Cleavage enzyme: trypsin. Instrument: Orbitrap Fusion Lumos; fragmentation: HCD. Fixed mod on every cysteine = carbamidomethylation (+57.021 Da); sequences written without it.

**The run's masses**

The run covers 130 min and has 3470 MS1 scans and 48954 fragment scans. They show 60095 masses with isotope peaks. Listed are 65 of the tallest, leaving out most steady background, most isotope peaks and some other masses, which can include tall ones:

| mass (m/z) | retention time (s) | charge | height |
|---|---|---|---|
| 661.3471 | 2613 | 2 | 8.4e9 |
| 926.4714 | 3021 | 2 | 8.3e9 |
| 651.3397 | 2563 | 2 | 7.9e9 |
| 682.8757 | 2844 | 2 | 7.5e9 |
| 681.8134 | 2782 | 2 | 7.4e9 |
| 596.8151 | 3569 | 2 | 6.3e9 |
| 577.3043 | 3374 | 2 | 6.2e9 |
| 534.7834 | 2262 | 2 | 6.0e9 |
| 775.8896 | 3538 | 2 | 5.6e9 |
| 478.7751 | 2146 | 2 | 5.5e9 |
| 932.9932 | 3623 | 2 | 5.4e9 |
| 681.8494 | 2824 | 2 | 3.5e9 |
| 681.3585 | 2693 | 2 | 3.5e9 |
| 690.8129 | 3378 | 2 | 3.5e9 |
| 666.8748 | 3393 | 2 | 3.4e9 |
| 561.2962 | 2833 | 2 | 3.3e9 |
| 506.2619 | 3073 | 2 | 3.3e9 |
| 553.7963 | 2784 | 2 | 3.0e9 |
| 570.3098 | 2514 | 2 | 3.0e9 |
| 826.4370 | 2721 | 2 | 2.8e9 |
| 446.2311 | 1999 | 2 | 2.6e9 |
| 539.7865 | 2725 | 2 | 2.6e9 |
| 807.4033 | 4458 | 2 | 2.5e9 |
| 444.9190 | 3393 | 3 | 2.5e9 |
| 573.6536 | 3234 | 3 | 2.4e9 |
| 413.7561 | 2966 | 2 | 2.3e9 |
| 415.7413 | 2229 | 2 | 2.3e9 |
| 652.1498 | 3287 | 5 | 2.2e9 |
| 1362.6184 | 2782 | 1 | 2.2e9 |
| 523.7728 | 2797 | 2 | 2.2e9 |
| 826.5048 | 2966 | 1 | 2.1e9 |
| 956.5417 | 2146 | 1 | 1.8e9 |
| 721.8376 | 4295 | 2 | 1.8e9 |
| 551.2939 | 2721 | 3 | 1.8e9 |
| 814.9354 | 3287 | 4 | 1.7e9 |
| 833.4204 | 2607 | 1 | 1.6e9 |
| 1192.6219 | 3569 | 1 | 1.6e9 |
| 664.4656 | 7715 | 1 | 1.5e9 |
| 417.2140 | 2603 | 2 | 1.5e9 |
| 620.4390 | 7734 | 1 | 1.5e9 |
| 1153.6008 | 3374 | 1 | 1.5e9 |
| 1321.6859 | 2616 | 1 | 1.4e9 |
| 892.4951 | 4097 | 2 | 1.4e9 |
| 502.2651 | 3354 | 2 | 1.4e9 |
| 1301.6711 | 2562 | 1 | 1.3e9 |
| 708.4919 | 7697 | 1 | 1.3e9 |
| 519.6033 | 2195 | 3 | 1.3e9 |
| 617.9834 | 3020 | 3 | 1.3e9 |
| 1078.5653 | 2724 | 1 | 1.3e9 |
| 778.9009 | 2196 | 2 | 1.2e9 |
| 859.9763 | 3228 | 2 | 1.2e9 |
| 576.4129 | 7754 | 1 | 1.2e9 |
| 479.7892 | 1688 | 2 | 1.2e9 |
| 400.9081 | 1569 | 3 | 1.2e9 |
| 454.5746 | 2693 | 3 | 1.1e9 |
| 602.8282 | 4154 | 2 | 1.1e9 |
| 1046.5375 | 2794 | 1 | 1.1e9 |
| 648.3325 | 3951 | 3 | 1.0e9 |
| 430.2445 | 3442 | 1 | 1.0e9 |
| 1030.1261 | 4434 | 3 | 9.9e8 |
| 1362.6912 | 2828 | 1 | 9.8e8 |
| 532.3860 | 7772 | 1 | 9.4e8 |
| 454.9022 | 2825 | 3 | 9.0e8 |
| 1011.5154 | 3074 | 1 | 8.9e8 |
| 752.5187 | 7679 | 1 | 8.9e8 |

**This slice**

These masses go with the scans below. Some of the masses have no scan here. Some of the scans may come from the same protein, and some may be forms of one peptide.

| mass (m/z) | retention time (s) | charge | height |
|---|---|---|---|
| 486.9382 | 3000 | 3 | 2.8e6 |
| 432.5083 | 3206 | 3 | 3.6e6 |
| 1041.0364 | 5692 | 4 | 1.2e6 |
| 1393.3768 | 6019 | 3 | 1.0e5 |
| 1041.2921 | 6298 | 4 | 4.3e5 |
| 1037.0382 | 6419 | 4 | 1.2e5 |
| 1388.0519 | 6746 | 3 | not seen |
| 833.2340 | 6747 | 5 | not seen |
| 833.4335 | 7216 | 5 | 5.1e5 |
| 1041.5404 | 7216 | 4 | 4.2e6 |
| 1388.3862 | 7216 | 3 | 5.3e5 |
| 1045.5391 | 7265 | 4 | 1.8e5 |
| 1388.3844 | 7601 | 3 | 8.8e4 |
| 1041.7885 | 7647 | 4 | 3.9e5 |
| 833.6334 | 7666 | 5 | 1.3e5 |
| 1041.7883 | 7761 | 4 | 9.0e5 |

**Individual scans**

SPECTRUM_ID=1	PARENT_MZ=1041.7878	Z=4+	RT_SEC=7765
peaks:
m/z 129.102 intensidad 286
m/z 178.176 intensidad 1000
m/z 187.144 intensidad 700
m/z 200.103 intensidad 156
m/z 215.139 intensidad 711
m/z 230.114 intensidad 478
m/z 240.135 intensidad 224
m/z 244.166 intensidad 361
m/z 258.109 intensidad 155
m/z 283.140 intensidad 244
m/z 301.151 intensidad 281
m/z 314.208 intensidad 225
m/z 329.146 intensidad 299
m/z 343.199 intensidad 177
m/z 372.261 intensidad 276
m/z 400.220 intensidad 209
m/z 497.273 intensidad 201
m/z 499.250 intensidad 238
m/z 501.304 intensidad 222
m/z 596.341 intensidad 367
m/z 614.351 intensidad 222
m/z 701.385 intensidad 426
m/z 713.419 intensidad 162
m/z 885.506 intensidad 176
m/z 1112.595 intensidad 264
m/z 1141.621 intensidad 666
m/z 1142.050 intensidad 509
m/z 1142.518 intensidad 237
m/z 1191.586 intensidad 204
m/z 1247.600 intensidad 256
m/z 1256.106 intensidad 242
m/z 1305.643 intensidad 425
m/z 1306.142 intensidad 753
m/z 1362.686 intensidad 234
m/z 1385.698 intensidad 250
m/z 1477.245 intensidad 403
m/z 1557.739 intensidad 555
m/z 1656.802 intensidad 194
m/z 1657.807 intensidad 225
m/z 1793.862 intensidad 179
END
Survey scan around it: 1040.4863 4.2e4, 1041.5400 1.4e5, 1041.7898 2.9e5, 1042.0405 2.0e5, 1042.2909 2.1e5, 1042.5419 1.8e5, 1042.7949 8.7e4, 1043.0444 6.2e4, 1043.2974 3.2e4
Annotation: y1-H2O (129.102), a2 (187.144), internal AQ (200.103), b2 (215.139), internal TQ (230.114), y2 (244.166), internal QE (258.109), internal VNS-H2O (283.140), internal VNS (301.151), b3 (314.208), internal AQE (329.146), internal TQI (343.199), y3 (372.261), internal VNSV (400.220), b5-H2O (497.273), y4 (501.304), b6-H2O (596.341), b6 (614.351), y6 (701.385), b7 (713.419), y8 (885.506), b11 (1112.595), y11 (1141.621), y22(2+) (1142.050), y23(2+) (1191.586), y24-NH3(2+) (1247.600), y24(2+) (1256.106), y25(2+) (1305.643), y25(2+) M+1 (1306.142), y13 (1385.698), y15 (1557.739), y16 (1656.802), y16 M+1 (1657.807), y17 (1793.862)
ID: TLVNSVVAQEAVTQIVEVGTMVTHVGDEN[Deamidated]GQAAIAEEKPK picked at isotope +1
Estimated confidence: moderate
Alternatives: TLVNSVVAQEAVTQ[Deamidated]IVEVGTMVTHVGDEN[Deamidated]GQAAIAEEKPK - very weak
The extra dalton could be deamidation or an isotope peak.

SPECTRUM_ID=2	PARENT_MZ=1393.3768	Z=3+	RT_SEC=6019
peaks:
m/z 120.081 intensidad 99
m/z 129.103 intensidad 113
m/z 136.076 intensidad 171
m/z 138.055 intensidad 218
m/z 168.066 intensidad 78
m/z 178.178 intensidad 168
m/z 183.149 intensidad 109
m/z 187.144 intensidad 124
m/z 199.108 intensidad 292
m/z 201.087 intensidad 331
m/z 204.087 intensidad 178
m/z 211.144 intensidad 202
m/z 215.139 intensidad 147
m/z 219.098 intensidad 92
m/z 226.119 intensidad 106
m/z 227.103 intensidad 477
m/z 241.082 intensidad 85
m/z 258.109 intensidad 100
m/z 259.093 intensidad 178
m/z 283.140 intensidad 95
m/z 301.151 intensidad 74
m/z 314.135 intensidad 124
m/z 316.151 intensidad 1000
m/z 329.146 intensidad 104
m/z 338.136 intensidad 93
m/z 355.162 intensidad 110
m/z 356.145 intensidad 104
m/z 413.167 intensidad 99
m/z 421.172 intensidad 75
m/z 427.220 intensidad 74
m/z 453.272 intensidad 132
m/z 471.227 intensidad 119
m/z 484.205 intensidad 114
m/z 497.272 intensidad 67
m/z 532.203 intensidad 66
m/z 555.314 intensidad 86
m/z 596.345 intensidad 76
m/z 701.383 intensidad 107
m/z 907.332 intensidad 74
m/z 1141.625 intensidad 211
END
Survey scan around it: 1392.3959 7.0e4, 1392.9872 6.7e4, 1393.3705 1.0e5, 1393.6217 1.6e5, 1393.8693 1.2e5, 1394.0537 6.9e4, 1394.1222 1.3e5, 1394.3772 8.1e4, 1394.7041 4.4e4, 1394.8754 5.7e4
Annotation: y1-H2O (129.103), a2 (187.144), b2 (215.139), b5-H2O (497.272), b6-H2O (596.345), y6 (701.383), y11 (1141.625)
ID: TLVNSVVAQEAVTQIVEVGTM[Oxidation]VTHVGDENGQAAIAEEKPK
Estimated confidence: weak
Alternatives: none found

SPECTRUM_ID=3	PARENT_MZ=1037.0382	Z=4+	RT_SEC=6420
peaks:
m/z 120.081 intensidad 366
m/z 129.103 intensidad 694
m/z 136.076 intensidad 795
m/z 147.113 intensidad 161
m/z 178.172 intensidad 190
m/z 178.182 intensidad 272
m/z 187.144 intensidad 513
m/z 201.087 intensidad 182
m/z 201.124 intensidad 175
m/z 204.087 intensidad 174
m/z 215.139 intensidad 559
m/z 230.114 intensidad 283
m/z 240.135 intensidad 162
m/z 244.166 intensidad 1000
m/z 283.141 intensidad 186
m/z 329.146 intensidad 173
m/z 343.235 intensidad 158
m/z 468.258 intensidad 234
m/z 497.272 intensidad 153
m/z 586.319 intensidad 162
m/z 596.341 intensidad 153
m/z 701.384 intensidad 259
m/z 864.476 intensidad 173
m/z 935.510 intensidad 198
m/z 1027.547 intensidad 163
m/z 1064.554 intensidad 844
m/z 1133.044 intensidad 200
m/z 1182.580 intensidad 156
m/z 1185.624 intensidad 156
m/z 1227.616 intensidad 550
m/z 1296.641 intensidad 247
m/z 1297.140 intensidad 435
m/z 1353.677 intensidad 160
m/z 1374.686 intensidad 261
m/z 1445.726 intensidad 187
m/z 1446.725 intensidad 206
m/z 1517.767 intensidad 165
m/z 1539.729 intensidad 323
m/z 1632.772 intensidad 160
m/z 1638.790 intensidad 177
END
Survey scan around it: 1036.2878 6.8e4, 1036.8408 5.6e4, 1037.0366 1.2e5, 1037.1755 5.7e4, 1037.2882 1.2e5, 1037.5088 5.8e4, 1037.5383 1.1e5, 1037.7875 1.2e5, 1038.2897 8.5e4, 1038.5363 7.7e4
Annotation: y1-H2O (129.103), y1 (147.113), a2 (187.144), b2 (215.139), y2 (244.166), internal AQE (329.146), b5-H2O (497.272), b6-H2O (596.341), y6 (701.384), y22(2+) (1133.044), y23(2+) (1182.580), y25(2+) (1296.641), y25(2+) M+1 (1297.140), b28-NH3(2+) (1445.726), y15 (1539.729), y16 (1638.790)
ID: TLVNSVVAQEAVTQIVEVGTMVTHVGDEN[Ammonia-loss]GQAAIAEEKPK
Estimated confidence: very weak
Alternatives: TLVNSVVAQEAVTQIVEVGTMVTHVGDENGQ[Ammonia-loss]AAIAEEKPK - very weak
Same sequence; the site is what is uncertain.

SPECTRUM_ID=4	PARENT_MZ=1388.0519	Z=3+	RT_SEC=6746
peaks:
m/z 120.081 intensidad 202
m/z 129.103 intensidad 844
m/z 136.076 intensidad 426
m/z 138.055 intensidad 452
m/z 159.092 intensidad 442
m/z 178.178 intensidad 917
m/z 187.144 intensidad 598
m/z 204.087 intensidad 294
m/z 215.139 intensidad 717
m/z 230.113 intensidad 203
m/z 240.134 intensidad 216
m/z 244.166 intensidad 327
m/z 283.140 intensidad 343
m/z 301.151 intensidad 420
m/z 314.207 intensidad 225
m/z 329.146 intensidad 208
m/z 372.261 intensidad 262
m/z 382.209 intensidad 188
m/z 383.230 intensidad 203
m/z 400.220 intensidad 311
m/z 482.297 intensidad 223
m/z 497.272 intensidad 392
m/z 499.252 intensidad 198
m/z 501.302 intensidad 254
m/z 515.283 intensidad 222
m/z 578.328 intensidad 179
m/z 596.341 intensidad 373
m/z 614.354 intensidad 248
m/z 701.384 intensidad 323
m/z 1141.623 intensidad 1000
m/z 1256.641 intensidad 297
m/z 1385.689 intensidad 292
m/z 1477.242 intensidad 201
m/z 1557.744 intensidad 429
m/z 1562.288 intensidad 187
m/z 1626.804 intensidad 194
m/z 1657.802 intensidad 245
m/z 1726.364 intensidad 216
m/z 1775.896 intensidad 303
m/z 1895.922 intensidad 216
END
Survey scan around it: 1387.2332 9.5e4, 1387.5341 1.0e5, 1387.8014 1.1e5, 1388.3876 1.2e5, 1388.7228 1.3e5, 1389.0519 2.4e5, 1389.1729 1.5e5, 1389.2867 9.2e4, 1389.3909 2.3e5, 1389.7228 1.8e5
Annotation: y1-H2O (129.103), a2 (187.144), b2 (215.139), y2 (244.166), internal VNS-H2O (283.140), internal VNS (301.151), b3 (314.207), internal AQE (329.146), y3 (372.261), internal VNSV (400.220), b5-H2O (497.272), y4 (501.302), b5 (515.283), b6-H2O (596.341), b6 (614.354), y6 (701.384), y11 (1141.623)
ID: TLVNSVVAQEAVTQIVEVGTMVTHVGDENGQAAIAEEKPK
Estimated confidence: weak
Alternatives: none found

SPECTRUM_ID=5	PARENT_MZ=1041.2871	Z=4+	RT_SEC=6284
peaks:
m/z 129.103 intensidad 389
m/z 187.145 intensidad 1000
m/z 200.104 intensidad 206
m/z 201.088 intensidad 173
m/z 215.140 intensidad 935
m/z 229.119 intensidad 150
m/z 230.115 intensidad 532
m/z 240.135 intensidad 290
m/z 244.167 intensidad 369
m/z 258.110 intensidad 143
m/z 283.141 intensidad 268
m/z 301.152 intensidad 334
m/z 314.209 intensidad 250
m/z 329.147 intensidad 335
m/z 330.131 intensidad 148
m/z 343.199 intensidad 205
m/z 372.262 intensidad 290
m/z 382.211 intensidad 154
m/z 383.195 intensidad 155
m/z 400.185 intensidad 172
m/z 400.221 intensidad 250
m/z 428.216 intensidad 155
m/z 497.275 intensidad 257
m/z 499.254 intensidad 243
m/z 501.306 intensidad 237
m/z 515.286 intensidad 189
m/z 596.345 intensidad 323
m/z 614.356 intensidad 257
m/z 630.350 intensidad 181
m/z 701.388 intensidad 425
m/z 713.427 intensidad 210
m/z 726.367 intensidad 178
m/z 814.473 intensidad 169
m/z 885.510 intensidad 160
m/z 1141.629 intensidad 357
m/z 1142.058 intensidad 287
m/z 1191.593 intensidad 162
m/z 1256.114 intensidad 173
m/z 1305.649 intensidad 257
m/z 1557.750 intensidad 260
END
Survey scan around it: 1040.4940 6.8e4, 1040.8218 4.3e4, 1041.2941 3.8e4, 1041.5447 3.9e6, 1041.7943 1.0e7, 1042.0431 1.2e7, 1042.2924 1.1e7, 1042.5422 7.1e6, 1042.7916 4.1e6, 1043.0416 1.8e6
Annotation: y1-H2O (129.103), a2 (187.145), internal AQ (200.104), internal EA (201.088), b2 (215.140), internal VE (229.119), internal TQ (230.115), y2 (244.167), internal QE (258.110), internal VNS-H2O (283.141), internal VNS (301.152), b3 (314.209), internal AQE (329.147), internal AEE (330.131), internal TQI (343.199), y3 (372.262), internal AQEA (400.185), internal VNSV (400.221), internal VAQE (428.216), b5-H2O (497.275), y4 (501.306), b5 (515.286), b6-H2O (596.345), b6 (614.356), y5 (630.350), y6 (701.388), b7 (713.427), y7 (814.473), y8 (885.510), y11 (1141.629)
ID: TLVNSVVAQEAVTQIVEVGTMVTHVGDENGQAAIAEEKPK
Estimated confidence: strong
Alternatives: none found

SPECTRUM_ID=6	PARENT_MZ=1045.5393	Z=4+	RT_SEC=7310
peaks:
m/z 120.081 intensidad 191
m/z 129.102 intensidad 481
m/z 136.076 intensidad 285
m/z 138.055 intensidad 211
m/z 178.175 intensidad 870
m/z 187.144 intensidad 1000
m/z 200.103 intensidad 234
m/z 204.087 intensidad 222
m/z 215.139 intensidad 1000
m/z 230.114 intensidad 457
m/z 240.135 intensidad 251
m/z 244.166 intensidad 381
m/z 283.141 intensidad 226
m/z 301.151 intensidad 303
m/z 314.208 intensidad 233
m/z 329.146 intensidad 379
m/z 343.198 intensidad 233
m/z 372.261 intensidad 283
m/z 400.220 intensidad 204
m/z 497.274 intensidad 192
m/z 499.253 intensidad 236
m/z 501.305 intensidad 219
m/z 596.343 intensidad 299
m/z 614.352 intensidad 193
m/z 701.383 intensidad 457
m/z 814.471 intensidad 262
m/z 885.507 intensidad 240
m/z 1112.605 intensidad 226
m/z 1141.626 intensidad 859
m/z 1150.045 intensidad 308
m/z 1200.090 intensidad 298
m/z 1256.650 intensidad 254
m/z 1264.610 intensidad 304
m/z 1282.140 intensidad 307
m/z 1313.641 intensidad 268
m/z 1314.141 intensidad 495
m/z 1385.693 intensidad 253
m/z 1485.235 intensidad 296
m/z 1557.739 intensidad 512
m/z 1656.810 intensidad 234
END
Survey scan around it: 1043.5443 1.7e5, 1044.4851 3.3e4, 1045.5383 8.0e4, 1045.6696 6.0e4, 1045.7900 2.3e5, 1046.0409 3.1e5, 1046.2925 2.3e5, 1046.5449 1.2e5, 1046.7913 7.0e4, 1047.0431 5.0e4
Compared with scan 5, the neutral mass is about 17.01 Da heavier. The peaks in common include that scan's b6, y2, y3, y4, y6, y7, y8 and y11.
Annotation: y1-H2O (129.102), a2 (187.144), internal AQ (200.103), b2 (215.139), internal TQ (230.114), y2 (244.166), internal VNS-H2O (283.141), internal VNS (301.151), b3 (314.208), internal AQE (329.146), internal TQI (343.198), y3 (372.261), internal VNSV (400.220), b5-H2O (497.274), y4 (501.305), b6-H2O (596.343), b6 (614.352), y6 (701.383), y7 (814.471), y8 (885.507), b11 (1112.605), y11 (1141.626), y22(2+) (1150.045), y12 (1256.650), y25(2+) (1313.641), y25(2+) M+1 (1314.141), y13 (1385.693), y15 (1557.739), y16 (1656.810)
ID: TLVNSVVAQEAVTQIVEVGTM[Oxidation]VTHVGDEN[Deamidated]GQAAIAEEKPK
Estimated confidence: strong
Alternatives: none found

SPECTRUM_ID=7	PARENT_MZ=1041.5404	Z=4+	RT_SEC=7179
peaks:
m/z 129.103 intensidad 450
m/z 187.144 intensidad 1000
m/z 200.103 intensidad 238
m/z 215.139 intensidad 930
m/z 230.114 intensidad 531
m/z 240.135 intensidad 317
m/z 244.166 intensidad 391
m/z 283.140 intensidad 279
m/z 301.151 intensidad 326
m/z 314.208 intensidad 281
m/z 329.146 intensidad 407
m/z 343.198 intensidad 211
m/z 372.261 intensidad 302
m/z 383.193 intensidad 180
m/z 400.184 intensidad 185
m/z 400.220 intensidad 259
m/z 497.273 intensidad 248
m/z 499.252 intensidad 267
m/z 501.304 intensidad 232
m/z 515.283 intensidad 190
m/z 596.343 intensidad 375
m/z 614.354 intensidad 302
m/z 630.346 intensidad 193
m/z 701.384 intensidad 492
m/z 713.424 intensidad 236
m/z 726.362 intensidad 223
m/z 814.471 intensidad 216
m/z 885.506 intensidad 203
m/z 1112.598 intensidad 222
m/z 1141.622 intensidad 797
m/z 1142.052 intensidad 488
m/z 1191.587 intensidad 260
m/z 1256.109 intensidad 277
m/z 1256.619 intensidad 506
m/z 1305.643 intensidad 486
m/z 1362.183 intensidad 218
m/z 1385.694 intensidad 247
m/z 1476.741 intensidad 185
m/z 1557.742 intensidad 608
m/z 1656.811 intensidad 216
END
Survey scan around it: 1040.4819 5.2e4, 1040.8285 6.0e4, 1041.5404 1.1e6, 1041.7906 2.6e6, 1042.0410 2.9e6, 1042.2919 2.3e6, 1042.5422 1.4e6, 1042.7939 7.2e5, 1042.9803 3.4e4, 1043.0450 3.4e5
Compared with scan 5, this peptide measures about 1.01 Da heavier. The peaks in common include scan 5's y2, y3, y4, y5, y6, y7, y8 and y11.
Annotation: y1-H2O (129.103), a2 (187.144), internal AQ (200.103), b2 (215.139), internal TQ (230.114), y2 (244.166), internal VNS-H2O (283.140), internal VNS (301.151), b3 (314.208), internal AQE (329.146), internal TQI (343.198), y3 (372.261), internal AQEA (400.184), internal VNSV (400.220), b5-H2O (497.273), y4 (501.304), b5 (515.283), b6-H2O (596.343), b6 (614.354), y5 (630.346), y6 (701.384), b7 (713.424), y7 (814.471), y8 (885.506), b11 (1112.598), y11 (1141.622), y22(2+) (1142.052), y23(2+) (1191.587), y24(2+) (1256.109), y24(2+) M+1 (1256.619), y25(2+) (1305.643), y26(2+) (1362.183), y13 (1385.694), y28(2+) (1476.741), y15 (1557.742), y16 (1656.811)
ID: TLVNSVVAQEAVTQIVEVGTMVTHVGDEN[Deamidated]GQAAIAEEKPK
Estimated confidence: very strong
Alternatives: none found

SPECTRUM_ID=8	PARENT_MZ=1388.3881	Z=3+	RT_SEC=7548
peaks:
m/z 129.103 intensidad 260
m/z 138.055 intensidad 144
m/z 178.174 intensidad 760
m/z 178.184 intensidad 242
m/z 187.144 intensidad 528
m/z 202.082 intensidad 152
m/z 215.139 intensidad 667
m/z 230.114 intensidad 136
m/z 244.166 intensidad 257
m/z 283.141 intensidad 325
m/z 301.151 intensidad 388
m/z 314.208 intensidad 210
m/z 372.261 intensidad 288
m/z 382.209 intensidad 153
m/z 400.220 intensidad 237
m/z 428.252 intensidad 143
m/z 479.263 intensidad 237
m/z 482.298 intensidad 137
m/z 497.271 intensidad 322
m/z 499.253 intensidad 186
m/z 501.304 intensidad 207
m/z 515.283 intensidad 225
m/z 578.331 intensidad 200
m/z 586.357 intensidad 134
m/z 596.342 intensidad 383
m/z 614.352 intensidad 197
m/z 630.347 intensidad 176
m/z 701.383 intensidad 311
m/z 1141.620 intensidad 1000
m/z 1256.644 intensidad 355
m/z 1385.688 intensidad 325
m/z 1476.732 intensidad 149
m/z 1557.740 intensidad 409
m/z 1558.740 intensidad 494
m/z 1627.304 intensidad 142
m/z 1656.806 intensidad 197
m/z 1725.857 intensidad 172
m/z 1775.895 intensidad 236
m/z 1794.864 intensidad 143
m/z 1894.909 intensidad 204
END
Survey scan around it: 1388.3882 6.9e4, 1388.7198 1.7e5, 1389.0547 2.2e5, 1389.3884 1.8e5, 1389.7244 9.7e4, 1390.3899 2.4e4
The same neutral mass as scan 7, at another charge, but 6 min later. Recurring here: that scan's y4, y5, y6, y11, y13, y15, y16 and y28(2+).
Annotation: y1-H2O (129.103), a2 (187.144), internal NS (202.082), b2 (215.139), internal TQ (230.114), y2 (244.166), internal VNS-H2O (283.141), internal VNS (301.151), b3 (314.208), y3 (372.261), internal VNSV (400.220), b4 (428.252), b5-H2O (497.271), y4 (501.304), b5 (515.283), a6 (586.357), b6-H2O (596.342), b6 (614.352), y5 (630.347), y6 (701.383), y11 (1141.620), y12 (1256.644), y13 (1385.688), y28(2+) (1476.732), y15 (1557.740), y15 M+1 (1558.740), y16 (1656.806), y33(2+) (1725.857), y18 (1894.909)
ID: TLVNSVVAQEAVTQIVEVGTMVTHVGDEN[Deamidated]GQAAIAEEKPK
Estimated confidence: strong
Alternatives: none found

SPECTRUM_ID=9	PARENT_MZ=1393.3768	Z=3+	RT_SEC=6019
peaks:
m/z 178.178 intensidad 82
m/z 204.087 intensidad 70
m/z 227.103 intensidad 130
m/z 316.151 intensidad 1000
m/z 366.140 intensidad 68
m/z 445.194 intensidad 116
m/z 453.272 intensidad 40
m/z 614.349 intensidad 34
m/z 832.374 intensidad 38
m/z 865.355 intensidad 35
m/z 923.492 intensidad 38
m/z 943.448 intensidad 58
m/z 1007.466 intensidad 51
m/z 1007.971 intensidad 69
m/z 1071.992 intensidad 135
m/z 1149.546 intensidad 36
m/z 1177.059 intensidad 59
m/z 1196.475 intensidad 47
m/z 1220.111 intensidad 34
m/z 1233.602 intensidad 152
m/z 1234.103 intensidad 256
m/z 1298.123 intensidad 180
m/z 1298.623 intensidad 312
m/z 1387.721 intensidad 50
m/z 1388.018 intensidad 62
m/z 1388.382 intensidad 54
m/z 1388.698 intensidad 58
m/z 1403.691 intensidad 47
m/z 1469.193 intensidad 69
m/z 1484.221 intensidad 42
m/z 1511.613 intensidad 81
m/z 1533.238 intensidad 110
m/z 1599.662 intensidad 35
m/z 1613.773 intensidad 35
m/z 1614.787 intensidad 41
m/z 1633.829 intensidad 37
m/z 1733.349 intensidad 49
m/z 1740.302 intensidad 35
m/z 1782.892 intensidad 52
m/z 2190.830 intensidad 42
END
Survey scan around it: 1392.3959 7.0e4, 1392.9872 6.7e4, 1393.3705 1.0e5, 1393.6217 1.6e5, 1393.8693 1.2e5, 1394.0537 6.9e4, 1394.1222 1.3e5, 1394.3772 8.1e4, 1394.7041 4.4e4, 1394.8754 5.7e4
Relative to scan 8, this peptide measures about 14.97 Da heavier. Recurring here: that scan's b6. Moved by the same mass, divided by the ion's charge: scan 8's y28(2+) to 1484.221, y33(2+) to 1733.349.
Annotation: b6 (614.349), y22(2+) (1149.546), precursor-NH3(3+) (1387.721), b27-H2O(2+) (1388.698), y28(2+) (1484.221), y31(2+) (1633.829), y33(2+) (1733.349), y34(2+) (1782.892)
ID: TLVNSVVAQEAVTQIVEVGTM[Oxidation]VTHVGDENGQAAIAEEKPK
Estimated confidence: weak
Alternatives: none found

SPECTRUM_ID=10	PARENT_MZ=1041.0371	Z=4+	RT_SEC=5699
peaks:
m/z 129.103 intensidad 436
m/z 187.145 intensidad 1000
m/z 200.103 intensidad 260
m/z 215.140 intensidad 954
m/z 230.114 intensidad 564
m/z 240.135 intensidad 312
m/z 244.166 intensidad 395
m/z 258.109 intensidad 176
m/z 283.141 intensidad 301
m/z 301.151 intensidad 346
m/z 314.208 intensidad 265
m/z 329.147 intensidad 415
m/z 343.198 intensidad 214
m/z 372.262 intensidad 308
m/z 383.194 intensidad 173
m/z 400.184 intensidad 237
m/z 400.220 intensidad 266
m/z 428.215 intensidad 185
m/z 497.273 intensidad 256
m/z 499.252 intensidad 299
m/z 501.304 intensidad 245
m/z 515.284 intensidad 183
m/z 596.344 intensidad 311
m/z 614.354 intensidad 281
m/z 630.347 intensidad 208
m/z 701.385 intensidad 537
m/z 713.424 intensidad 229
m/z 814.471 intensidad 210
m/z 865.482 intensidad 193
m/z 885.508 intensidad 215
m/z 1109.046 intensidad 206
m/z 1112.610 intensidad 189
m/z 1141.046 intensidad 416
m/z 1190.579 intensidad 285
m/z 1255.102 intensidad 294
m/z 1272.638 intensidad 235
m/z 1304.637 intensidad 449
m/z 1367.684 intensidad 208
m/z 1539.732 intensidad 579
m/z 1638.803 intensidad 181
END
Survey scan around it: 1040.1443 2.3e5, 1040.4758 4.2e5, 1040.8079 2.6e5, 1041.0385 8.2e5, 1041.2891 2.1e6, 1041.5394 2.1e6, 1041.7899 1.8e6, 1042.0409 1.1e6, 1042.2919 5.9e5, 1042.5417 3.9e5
Annotation: y1-H2O (129.103), a2 (187.145), internal AQ (200.103), b2 (215.140), internal TQ (230.114), y2 (244.166), internal QE (258.109), internal VNS-H2O (283.141), internal VNS (301.151), b3 (314.208), internal AQE (329.147), internal TQI (343.198), y3 (372.262), internal AQEA (400.184), internal VNSV (400.220), internal VAQE (428.215), b5-H2O (497.273), y4 (501.304), b5 (515.284), b6-H2O (596.344), b6 (614.354), y5 (630.347), y6 (701.385), b7 (713.424), y7 (814.471), y8 (885.508), y22-CH4SO(2+) (1109.046), y22(2+) (1141.046), y23(2+) (1190.579), y24(2+) (1255.102), y25-CH4SO(2+) (1272.638), y25(2+) (1304.637), y13 (1367.684), y15 (1539.732), y16 (1638.803)
ID: TLVNSVVAQEAVTQIVEVGTM[Oxidation]VTHVGDEN[Ammonia-loss]GQAAIAEEKPK
Estimated confidence: weak
Alternatives: TLVNSVVAQEAVTQIVEVGTM[Oxidation]VTHVGDENGQ[Ammonia-loss]AAIAEEKPK - very weak
Same sequence; the site is what is uncertain.

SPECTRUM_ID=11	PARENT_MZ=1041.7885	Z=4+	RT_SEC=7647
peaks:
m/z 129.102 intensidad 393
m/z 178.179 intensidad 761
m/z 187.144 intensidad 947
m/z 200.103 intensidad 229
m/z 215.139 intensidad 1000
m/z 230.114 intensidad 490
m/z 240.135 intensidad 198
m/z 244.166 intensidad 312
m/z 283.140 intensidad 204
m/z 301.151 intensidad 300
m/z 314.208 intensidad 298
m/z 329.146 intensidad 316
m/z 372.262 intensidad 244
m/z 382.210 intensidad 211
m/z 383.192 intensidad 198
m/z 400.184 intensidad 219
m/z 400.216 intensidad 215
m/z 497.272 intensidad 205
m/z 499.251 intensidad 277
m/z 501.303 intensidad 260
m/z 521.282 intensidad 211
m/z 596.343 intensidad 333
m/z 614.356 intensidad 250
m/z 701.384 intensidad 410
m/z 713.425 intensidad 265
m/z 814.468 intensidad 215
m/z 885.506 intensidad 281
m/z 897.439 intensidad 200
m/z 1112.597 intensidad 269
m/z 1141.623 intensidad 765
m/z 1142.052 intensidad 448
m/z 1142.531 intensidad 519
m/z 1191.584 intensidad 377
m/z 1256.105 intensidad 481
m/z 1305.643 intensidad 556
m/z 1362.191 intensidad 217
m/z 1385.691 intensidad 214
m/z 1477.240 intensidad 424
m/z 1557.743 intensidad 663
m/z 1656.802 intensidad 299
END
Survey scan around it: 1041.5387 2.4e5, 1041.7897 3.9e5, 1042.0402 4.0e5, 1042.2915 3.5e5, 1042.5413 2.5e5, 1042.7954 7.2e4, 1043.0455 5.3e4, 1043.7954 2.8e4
Annotation: y1-H2O (129.102), a2 (187.144), internal AQ (200.103), b2 (215.139), internal TQ (230.114), y2 (244.166), internal VNS-H2O (283.140), internal VNS (301.151), b3 (314.208), internal AQE (329.146), y3 (372.262), internal AQEA (400.184), b5-H2O (497.272), y4 (501.303), b6-H2O (596.343), b6 (614.356), y6 (701.384), b7 (713.425), y7 (814.468), y8 (885.506), y17(2+) (897.439), b11 (1112.597), y11 (1141.623), y22(2+) (1142.052), y23(2+) (1191.584), y24(2+) (1256.105), y25(2+) (1305.643), y26(2+) (1362.191), y13 (1385.691), y15 (1557.743), y16 (1656.802)
ID: TLVNSVVAQEAVTQIVEVGTMVTHVGDEN[Deamidated]GQAAIAEEKPK picked at isotope +1
Estimated confidence: moderate
Alternatives: TLVNSVVAQEAVTQ[Deamidated]IVEVGTMVTHVGDEN[Deamidated]GQAAIAEEKPK - very weak
The extra dalton could be deamidation or an isotope peak.

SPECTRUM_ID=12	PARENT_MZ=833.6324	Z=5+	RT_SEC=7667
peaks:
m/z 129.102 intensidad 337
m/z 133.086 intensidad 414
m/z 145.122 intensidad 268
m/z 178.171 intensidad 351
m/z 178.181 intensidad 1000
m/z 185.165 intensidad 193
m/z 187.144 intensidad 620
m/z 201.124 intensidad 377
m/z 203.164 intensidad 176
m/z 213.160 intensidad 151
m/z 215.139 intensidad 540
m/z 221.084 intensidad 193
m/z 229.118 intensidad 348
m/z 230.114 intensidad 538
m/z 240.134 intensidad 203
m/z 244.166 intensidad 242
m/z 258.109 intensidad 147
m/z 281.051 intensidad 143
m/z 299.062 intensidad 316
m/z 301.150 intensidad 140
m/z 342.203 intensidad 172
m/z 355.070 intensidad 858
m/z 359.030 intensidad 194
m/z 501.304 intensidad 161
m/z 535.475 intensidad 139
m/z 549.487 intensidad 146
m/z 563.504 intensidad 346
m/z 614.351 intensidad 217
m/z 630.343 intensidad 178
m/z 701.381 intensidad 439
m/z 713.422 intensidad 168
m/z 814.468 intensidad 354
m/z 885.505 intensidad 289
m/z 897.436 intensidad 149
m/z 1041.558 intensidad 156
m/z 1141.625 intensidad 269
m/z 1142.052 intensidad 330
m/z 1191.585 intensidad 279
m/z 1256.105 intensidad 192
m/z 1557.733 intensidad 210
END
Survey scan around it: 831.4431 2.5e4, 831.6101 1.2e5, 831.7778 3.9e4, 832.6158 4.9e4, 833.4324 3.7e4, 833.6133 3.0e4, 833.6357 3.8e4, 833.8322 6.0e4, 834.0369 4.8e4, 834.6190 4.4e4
Annotation: y1-H2O (129.102), internal LV-CO (185.165), a2 (187.144), internal VT (201.124), internal LV (213.160), b2 (215.139), internal VE (229.118), internal TQ (230.114), y2 (244.166), internal QE (258.109), internal VNS (301.150), internal IVE (342.203), y4 (501.304), b6 (614.351), y5 (630.343), y6 (701.381), b7 (713.422), y7 (814.468), y8 (885.505), y17(2+) (897.436), b10 (1041.558), y11 (1141.625), y22(2+) (1142.052), y23(2+) (1191.585), y24(2+) (1256.105), y15 (1557.733)
ID: TLVNSVVAQEAVTQIVEVGTMVTHVGDEN[Deamidated]GQAAIAEEKPK picked at isotope +1
Estimated confidence: strong
Alternatives: none found

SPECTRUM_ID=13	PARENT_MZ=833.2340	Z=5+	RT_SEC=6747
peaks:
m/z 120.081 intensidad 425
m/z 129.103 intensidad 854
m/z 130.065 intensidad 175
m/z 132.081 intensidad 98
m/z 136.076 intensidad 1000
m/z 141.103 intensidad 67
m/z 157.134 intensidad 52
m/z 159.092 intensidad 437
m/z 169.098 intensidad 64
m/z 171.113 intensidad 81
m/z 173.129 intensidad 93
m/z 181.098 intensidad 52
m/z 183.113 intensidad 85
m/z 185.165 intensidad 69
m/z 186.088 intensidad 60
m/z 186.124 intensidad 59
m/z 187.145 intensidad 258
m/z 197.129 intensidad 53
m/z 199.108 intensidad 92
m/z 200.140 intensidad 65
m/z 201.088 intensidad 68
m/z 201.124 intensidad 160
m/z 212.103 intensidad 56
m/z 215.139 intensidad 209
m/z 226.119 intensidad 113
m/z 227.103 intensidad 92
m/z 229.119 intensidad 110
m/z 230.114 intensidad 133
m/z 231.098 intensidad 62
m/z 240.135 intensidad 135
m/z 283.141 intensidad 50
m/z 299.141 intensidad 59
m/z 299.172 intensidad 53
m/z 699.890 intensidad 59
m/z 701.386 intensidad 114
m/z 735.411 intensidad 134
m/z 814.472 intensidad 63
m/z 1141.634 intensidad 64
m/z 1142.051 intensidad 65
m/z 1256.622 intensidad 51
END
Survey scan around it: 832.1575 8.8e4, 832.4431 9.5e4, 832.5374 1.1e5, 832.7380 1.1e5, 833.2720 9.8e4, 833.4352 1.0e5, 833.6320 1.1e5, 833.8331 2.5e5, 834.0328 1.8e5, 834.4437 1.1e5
Same neutral mass as scan 5, at another charge, but 8 min later. The peaks in common include that scan's b2, y6, y7 and y11.
Annotation: y1-H2O (129.103), a2 (187.145), b2-H2O (197.129), b2 (215.139), y6 (701.386), y7 (814.472), y11 (1141.634)
ID: TLVNSVVAQEAVTQIVEVGTMVTHVGDENGQAAIAEEKPK
Estimated confidence: weak
Alternatives: none found

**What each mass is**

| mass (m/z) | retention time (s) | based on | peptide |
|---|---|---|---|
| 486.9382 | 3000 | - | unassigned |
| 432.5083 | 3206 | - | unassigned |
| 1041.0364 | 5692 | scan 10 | TLVNSVVAQEAVTQIVEVGTM[Oxidation]VTHVGDEN[Ammonia-loss]GQAAIAEEKPK (only a guess) |
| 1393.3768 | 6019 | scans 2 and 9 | TLVNSVVAQEAVTQIVEVGTM[Oxidation]VTHVGDENGQAAIAEEKPK (uncertain) |
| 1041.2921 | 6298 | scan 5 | TLVNSVVAQEAVTQIVEVGTMVTHVGDENGQAAIAEEKPK |
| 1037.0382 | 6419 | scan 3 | TLVNSVVAQEAVTQIVEVGTMVTHVGDEN[Ammonia-loss]GQAAIAEEKPK (only a guess) |
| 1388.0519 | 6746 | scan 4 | TLVNSVVAQEAVTQIVEVGTMVTHVGDENGQAAIAEEKPK (uncertain) |
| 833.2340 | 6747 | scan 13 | TLVNSVVAQEAVTQIVEVGTMVTHVGDENGQAAIAEEKPK (uncertain) |
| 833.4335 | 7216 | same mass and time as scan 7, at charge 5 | TLVNSVVAQEAVTQIVEVGTMVTHVGDEN[Deamidated]GQAAIAEEKPK |
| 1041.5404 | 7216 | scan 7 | TLVNSVVAQEAVTQIVEVGTMVTHVGDEN[Deamidated]GQAAIAEEKPK |
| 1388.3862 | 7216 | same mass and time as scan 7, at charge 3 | TLVNSVVAQEAVTQIVEVGTMVTHVGDEN[Deamidated]GQAAIAEEKPK |
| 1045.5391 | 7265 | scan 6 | TLVNSVVAQEAVTQIVEVGTM[Oxidation]VTHVGDEN[Deamidated]GQAAIAEEKPK |
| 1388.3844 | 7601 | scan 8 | TLVNSVVAQEAVTQIVEVGTMVTHVGDEN[Deamidated]GQAAIAEEKPK |
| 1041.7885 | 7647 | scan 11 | TLVNSVVAQEAVTQIVEVGTMVTHVGDEN[Deamidated]GQAAIAEEKPK picked at isotope +1 (uncertain) |
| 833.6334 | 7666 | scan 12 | TLVNSVVAQEAVTQIVEVGTMVTHVGDEN[Deamidated]GQAAIAEEKPK picked at isotope +1 |
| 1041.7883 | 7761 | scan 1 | TLVNSVVAQEAVTQIVEVGTMVTHVGDEN[Deamidated]GQAAIAEEKPK picked at isotope +1 (uncertain) |